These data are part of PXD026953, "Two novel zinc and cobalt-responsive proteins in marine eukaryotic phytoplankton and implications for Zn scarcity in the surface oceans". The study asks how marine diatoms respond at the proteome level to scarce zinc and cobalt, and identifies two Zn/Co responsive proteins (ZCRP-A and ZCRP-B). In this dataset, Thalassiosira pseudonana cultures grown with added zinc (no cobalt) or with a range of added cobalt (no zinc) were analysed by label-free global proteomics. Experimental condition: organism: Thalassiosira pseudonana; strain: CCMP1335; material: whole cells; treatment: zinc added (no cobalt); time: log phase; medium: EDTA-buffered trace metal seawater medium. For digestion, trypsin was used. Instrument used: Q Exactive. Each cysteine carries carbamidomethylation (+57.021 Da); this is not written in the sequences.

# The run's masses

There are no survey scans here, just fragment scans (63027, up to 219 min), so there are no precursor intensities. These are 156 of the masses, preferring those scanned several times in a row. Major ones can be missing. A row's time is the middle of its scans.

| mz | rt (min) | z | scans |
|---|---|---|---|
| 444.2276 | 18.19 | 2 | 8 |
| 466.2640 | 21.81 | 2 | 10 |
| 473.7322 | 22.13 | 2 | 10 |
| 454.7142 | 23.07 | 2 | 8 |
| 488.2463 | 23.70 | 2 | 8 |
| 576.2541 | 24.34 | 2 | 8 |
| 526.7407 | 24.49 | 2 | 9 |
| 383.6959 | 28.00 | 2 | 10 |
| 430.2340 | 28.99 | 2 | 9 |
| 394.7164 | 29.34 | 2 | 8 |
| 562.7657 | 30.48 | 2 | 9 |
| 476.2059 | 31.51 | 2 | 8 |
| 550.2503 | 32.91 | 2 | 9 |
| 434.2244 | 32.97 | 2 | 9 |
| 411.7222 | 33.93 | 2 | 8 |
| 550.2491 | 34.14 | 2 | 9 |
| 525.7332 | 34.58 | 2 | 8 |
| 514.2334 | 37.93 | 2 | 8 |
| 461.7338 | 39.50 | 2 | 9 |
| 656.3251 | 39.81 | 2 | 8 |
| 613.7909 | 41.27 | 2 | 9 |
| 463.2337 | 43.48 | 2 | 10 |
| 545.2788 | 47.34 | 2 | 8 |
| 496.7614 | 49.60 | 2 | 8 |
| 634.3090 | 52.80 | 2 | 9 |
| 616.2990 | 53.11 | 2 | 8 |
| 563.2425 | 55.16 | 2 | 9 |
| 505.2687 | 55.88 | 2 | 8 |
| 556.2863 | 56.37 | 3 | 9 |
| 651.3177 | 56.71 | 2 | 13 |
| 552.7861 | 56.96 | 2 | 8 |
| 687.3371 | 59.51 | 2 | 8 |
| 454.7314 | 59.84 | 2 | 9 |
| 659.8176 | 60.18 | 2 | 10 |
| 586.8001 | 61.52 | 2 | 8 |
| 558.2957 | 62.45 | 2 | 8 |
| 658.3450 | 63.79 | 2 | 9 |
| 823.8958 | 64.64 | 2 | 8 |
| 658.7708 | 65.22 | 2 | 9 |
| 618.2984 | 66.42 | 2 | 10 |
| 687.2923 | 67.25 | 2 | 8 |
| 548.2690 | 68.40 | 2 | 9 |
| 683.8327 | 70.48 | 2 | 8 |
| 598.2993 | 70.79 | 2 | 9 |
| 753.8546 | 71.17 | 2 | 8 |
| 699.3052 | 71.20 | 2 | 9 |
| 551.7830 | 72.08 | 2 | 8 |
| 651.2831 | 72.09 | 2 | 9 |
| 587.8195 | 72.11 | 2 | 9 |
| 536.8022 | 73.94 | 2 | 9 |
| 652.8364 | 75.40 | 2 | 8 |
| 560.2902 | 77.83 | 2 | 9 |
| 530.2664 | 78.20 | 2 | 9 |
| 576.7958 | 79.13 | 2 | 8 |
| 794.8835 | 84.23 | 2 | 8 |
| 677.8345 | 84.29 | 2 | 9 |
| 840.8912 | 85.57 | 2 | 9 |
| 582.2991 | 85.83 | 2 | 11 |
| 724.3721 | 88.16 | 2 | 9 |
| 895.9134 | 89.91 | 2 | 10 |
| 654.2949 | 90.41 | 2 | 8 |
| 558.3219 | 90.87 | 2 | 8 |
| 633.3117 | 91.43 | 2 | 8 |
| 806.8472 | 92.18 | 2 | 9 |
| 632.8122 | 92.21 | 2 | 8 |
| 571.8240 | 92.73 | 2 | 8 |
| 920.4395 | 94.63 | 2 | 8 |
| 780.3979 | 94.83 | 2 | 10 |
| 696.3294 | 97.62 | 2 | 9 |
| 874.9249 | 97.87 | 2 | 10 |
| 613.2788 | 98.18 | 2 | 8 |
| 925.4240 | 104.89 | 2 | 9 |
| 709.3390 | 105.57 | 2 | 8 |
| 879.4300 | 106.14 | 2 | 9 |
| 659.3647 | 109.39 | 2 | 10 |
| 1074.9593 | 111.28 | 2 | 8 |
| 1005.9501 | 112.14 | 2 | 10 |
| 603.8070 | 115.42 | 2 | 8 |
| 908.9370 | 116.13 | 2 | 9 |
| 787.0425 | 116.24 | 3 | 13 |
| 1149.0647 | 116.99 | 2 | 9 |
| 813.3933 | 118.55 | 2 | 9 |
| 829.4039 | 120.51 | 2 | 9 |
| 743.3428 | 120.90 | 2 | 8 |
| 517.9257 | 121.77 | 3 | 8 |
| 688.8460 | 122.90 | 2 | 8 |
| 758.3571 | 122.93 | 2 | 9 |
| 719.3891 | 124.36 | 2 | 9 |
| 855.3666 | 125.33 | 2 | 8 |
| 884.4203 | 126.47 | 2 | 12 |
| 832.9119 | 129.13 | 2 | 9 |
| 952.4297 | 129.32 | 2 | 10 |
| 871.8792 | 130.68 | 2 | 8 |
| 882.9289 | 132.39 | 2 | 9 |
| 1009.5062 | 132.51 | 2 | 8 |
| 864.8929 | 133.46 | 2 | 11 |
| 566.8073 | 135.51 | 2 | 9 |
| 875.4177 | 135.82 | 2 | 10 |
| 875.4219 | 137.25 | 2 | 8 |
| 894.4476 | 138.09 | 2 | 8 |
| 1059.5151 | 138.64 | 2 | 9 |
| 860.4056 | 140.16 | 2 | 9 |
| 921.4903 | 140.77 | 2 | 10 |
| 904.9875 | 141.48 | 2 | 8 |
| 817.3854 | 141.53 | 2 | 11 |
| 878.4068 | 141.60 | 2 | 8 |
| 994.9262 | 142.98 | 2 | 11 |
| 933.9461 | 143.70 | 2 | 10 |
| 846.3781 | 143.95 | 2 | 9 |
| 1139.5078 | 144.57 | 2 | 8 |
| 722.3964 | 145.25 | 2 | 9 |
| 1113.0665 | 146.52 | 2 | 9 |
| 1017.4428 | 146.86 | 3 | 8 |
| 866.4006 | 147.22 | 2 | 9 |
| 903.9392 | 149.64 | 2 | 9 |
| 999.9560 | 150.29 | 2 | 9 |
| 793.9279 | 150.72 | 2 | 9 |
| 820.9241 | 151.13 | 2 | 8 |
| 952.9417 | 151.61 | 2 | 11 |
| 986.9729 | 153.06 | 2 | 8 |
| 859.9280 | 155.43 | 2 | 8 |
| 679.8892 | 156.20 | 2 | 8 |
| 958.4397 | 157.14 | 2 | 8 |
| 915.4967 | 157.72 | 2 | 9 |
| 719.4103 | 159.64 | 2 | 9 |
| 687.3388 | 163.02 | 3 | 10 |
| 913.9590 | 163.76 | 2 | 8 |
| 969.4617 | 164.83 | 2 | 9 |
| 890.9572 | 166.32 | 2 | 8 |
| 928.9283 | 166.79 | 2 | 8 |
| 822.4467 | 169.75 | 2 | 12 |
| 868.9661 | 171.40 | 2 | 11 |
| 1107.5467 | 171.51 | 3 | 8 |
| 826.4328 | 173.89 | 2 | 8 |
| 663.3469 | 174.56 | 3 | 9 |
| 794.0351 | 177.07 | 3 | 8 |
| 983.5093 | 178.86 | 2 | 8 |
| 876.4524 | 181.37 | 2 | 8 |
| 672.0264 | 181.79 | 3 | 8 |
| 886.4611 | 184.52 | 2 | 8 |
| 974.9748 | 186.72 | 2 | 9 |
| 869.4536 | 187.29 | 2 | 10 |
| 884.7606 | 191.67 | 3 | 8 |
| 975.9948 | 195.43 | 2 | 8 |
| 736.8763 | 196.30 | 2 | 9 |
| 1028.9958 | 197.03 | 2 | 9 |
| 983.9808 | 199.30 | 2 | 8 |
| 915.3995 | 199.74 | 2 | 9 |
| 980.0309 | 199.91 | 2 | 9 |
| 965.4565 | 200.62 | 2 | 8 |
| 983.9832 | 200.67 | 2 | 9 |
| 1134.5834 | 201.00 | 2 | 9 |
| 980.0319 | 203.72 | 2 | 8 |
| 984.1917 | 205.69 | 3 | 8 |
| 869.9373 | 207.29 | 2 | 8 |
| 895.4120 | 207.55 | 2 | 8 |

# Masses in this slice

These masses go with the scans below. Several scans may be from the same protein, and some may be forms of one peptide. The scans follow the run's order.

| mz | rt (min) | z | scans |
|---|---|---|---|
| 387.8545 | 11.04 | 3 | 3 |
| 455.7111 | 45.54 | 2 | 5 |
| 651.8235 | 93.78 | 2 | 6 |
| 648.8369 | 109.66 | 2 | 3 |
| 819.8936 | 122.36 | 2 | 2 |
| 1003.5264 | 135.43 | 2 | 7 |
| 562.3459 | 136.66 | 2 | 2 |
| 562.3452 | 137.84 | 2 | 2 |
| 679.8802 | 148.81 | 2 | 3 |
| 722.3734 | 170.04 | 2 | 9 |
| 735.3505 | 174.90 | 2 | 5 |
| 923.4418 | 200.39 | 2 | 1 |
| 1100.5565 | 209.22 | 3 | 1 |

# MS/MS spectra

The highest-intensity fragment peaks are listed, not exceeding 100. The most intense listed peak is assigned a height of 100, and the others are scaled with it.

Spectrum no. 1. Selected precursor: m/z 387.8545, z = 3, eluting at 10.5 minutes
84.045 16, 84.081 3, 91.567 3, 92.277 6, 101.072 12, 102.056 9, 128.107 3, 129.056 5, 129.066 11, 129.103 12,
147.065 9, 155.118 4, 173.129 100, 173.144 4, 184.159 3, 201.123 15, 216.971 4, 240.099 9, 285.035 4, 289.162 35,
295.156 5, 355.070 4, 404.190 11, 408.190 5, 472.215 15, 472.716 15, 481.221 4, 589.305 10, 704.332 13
Potential peptides:
  TVEQDGKDNR: 99%
From: methionine adenosyltransferase (AMS1, B8BY55, Thalassiosira pseudonana)
Ions assigned: imm E-H2O at 84.045, imm K-NH3 at 84.081, imm Q at 101.072, imm E at 102.056, a2 at 173.129, b2 at 201.123, y2 at 289.162, y5(2+) at 295.156, y3 at 404.190, y7-NH3(2+) at 408.190, y8-H2O(2+) at 472.215, y8-H2O(2+)+i at 472.716, y8(2+) at 481.221, y5 at 589.305, y6 at 704.332

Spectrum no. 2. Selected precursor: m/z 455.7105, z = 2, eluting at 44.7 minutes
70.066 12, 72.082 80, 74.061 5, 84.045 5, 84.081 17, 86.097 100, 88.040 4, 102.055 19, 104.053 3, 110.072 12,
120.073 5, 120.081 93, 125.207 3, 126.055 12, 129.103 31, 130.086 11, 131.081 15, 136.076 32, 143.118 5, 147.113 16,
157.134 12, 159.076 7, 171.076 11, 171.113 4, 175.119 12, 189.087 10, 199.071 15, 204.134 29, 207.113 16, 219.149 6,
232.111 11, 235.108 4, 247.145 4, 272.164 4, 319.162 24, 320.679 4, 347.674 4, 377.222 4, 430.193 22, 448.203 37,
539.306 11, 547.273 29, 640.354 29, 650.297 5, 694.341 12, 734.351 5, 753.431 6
Potential peptides:
  ESFVEDGK: 99%
From: methionine adenosyltransferase (AMS1, B8BY55, Thalassiosira pseudonana)
Ions assigned: imm V at 72.082, imm E-H2O at 84.045, imm K-NH3 at 84.081, imm D at 88.040, a1 at 102.055, imm F at 120.081, y1-H2O at 129.103, y1-NH3 at 130.086, y1 at 147.113, a2 at 189.087, b2-H2O at 199.071, y2 at 204.134, int SF-CO at 207.113, int FV-CO at 219.149, int SF at 235.108, int FV at 247.145, y3 at 319.162, y6(2+) at 347.674, y4-H2O at 430.193, y4 at 448.203, y5 at 547.273, y6 at 694.341

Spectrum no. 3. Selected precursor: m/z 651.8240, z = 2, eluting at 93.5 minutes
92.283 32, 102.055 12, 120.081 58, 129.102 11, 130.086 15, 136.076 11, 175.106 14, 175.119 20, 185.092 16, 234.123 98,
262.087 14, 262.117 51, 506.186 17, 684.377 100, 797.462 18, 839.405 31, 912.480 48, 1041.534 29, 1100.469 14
Potential peptides:
  NFEDLPVNAQR: 99%
From: Adenylosuccinate synthetase (PURA, B8C8Q6, Thalassiosira pseudonana)
Ions assigned: imm E at 102.055, imm F at 120.081, y1 at 175.119, a2 at 234.123, b2 at 262.117, b4 at 506.186, y6 at 684.377, y7 at 797.462, y8 at 912.480, y9 at 1041.534

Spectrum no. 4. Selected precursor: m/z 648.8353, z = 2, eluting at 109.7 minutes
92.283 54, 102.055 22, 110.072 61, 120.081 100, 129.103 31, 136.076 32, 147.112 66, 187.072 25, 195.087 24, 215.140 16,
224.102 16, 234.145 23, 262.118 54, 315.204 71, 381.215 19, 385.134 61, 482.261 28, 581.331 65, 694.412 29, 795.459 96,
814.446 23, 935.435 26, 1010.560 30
Potential peptides:
  EGTDVTIVTFSK: 99%
From: Pyruvate dehydrogenase E1 component subunit beta (PDHB1, B8LC08, Thalassiosira pseudonana)
Ions assigned: a1 at 102.055, imm F at 120.081, y1-H2O at 129.103, y1 at 147.112, b2 at 187.072, int TI at 215.140, y2 at 234.145, y3 at 381.215, b4-H2O at 385.134, y4 at 482.261, y5 at 581.331, y6 at 694.412, y7 at 795.459

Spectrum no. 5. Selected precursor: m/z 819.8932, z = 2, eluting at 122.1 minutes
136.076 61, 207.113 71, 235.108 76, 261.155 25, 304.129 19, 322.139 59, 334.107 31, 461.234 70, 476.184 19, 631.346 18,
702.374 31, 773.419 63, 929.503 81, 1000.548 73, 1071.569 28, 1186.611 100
Potential peptides:
  YASMDAAGVAAAVAENK: 99%
From: methionine adenosyltransferase (AMS1, B8BY55, Thalassiosira pseudonana)
Ions assigned: imm Y at 136.076, a2 at 207.113, b2 at 235.108, y2 at 261.155, b3-H2O at 304.129, b3 at 322.139, int SMD at 334.107, y4 at 461.234, y6 at 631.346, y7 at 702.374, y8 at 773.419, y10 at 929.503, y11 at 1000.548, y12 at 1071.569, y13 at 1186.611

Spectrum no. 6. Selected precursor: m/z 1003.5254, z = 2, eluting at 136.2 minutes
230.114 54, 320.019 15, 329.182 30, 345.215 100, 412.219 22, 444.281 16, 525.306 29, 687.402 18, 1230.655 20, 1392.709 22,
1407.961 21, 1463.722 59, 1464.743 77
Potential peptides:
  TQVTIAYDQLADGSVVPTK: 90%
From: methionine adenosyltransferase (AMS1, B8BY55, Thalassiosira pseudonana)
Ions assigned: b2 at 230.114, b3 at 329.182, y3 at 345.215, b4-H2O at 412.219, y4 at 444.281, b5-H2O at 525.306, y7 at 687.402, y13 at 1392.709, b14 at 1463.722

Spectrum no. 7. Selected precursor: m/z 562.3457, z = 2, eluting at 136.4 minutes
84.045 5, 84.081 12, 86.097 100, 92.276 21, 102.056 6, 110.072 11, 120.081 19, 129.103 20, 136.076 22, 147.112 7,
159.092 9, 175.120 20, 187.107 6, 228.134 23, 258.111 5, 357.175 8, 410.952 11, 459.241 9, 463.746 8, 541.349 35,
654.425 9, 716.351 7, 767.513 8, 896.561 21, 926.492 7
Potential peptides:
  VQELLGVPIR: 99%
From: Adenylosuccinate synthetase (PURA, B8C8Q6, Thalassiosira pseudonana)
Ions assigned: imm E-H2O at 84.045, imm L/I at 86.097, imm E at 102.056, y1 at 175.120, b2 at 228.134, int QE at 258.111, b3 at 357.175, y5 at 541.349, y6 at 654.425, y7 at 767.513, y8 at 896.561

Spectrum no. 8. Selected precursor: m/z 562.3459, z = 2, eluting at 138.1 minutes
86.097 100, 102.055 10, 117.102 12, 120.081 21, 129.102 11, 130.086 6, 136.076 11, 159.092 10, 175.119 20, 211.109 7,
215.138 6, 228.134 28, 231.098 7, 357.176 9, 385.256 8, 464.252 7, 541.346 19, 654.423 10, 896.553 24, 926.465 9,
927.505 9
Same precursor as scan 7, but 2 min later. Recurring here: that scan's b2, b3, y1, y5, y6 and y8.
Potential peptides:
  VQELLGVPIR: 99%
From: Adenylosuccinate synthetase (PURA, B8C8Q6, Thalassiosira pseudonana)
Ions assigned: imm L/I at 86.097, imm E at 102.055, y1 at 175.119, b2-NH3 at 211.109, b2 at 228.134, b3 at 357.176, y3 at 385.256, y5 at 541.346, y6 at 654.423, y8 at 896.553

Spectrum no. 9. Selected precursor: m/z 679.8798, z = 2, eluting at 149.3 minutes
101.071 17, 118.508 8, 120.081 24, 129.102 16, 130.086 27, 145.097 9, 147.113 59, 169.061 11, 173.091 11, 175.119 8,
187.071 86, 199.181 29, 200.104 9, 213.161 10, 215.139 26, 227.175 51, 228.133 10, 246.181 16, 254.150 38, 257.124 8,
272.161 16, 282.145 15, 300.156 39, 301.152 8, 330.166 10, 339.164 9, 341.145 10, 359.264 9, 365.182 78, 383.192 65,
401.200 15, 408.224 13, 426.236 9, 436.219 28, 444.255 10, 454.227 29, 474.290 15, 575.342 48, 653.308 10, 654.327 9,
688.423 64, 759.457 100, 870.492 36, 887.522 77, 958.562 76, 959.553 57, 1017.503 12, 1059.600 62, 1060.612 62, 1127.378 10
Potential peptides:
  EGLTAQAITDIVK: 99%
From: methionine adenosyltransferase (AMS1, B8BY55, Thalassiosira pseudonana)
Ions assigned: imm Q at 101.071, y1-H2O at 129.102, y1-NH3 at 130.086, int TA-CO at 145.097, y1 at 147.113, b2-H2O at 169.061, int TA at 173.091, b2 at 187.071, int AQ at 200.104, int IV at 213.161, int LT at 215.139, y2 at 246.181, a3 at 272.161, b3-H2O at 282.145, b3 at 300.156, int TAQ at 301.152, int ITD at 330.166, y3 at 359.264, b4-H2O at 383.192, b4 at 401.200, y8(2+) at 444.255, b5-H2O at 454.227, y4 at 474.290, y5 at 575.342, y6 at 688.423, y7 at 759.457, y8-NH3 at 870.492, y8 at 887.522, y9 at 958.562, y10 at 1059.600, y10+i at 1060.612

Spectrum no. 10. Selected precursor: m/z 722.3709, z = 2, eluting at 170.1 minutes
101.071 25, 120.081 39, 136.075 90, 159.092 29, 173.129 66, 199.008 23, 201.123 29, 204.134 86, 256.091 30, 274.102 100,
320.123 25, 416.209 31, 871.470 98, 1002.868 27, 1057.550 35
Potential peptides:
  DGTLWWLRPDGK: 90%
From: methionine adenosyltransferase (AMS1, B8BY55, Thalassiosira pseudonana)
Ions assigned: imm W at 159.092, y2 at 204.134, b3-H2O at 256.091, b3 at 274.102, y4 at 416.209, y7 at 871.470, y8 at 1057.550

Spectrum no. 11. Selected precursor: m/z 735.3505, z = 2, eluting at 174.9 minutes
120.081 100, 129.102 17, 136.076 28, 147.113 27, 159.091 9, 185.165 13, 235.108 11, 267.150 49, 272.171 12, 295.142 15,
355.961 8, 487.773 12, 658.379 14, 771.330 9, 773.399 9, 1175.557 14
Potential peptides:
  FFSWEDPVDLSK: 90%
From: methionine adenosyltransferase (AMS1, B8BY55, Thalassiosira pseudonana)
Ions assigned: imm F at 120.081, y1-H2O at 129.102, y1 at 147.113, imm W at 159.091, int FS at 235.108, a2 at 267.150, b2 at 295.142, y6 at 658.379, y7 at 773.399, y10 at 1175.557

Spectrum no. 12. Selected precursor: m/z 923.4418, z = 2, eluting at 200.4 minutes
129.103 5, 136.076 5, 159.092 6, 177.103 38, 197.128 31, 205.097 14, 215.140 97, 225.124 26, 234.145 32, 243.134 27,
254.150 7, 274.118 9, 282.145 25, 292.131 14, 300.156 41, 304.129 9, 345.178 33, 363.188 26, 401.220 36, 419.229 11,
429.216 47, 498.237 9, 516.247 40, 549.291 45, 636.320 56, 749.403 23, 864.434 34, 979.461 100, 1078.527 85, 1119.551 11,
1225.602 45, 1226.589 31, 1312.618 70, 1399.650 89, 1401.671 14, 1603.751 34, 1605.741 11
Potential peptides:
  EIGFSSFVDDLSSVESK: 99%
From: methionine adenosyltransferase (AMS1, B8BY55, Thalassiosira pseudonana)
Ions assigned: y1-H2O at 129.103, int GF-CO at 177.103, int GF at 205.097, a2 at 215.140, b2-H2O at 225.124, y2 at 234.145, b2 at 243.134, int GFS-H2O at 274.118, b3-H2O at 282.145, int GFS at 292.131, b3 at 300.156, y3-H2O at 345.178, y3 at 363.188, b4-H2O at 429.216, b5-H2O at 516.247, y5 at 549.291, y6 at 636.320, y7 at 749.403, y8 at 864.434, y9 at 979.461, y10 at 1078.527, y11 at 1225.602, y12 at 1312.618, y13 at 1399.650, y15 at 1603.751

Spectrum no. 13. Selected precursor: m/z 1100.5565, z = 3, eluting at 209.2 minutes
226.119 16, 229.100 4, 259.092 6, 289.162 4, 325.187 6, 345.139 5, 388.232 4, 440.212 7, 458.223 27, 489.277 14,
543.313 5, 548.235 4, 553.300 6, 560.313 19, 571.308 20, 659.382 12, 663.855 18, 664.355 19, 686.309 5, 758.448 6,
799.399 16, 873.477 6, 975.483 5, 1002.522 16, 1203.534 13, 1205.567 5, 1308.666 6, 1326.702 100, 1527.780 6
Potential peptides:
  ITGADIPMPYATDLENASLPQVEDVVATVNR: 90%
From: Pyruvate dehydrogenase E1 component subunit beta (PDHB1, B8LC08, Thalassiosira pseudonana)
Ions assigned: int PQ at 226.119, int PM at 229.100, y2 at 289.162, b4-H2O at 325.187, int TGAD at 345.139, y3 at 388.232, b5-H2O at 440.212, b5 at 458.223, y4 at 489.277, a6 at 543.313, int PYATD at 548.235, b6-H2O at 553.300, y5 at 560.313, b6 at 571.308, y6 at 659.382, y12(2+) at 663.855, y12(2+)+i at 664.355, y7 at 758.448, b8 at 799.399, y8 at 873.477, y9 at 1002.522, y12 at 1326.702

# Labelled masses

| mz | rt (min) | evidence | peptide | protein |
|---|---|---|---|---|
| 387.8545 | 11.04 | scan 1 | TVEQDGKDNR | AMS1 |
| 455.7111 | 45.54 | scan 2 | ESFVEDGK | AMS1 |
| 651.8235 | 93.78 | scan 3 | NFEDLPVNAQR | PURA |
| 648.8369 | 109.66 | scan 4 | EGTDVTIVTFSK | PDHB1 |
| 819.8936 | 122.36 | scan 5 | YASMDAAGVAAAVAENK | AMS1 |
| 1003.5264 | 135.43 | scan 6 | TQVTIAYDQLADGSVVPTK | AMS1 |
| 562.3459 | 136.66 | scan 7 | VQELLGVPIR | PURA |
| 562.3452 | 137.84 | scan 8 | VQELLGVPIR | PURA |
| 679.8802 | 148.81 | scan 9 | EGLTAQAITDIVK | AMS1 |
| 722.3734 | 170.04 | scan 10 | DGTLWWLRPDGK | AMS1 |
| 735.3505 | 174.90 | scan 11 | FFSWEDPVDLSK | AMS1 |
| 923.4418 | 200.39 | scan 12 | EIGFSSFVDDLSSVESK | AMS1 |
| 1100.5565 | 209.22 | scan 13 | ITGADIPMPYATDLENASLPQVEDVVATVNR | PDHB1 |

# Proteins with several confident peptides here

- Scans 1, 2, 5, 6, 9, 10, 11 and 12: 8 peptides of methionine adenosyltransferase (AMS1, B8BY55, Thalassiosira pseudonana). These scans cover residues 78-94, 167-197, 216-225, 374-386, 419-426 and 428-456 of its 465 residues.
- Scans 3, 7 and 8: 2 peptides of Adenylosuccinate synthetase (PURA, B8C8Q6, Thalassiosira pseudonana). These scans cover residues 365-375 and 380-389 of its 419 residues.
- Scans 4 and 13: 2 peptides of Pyruvate dehydrogenase E1 component subunit beta (PDHB1, B8LC08, Thalassiosira pseudonana). These scans cover residues 206-217 and 298-328 of its 336 residues.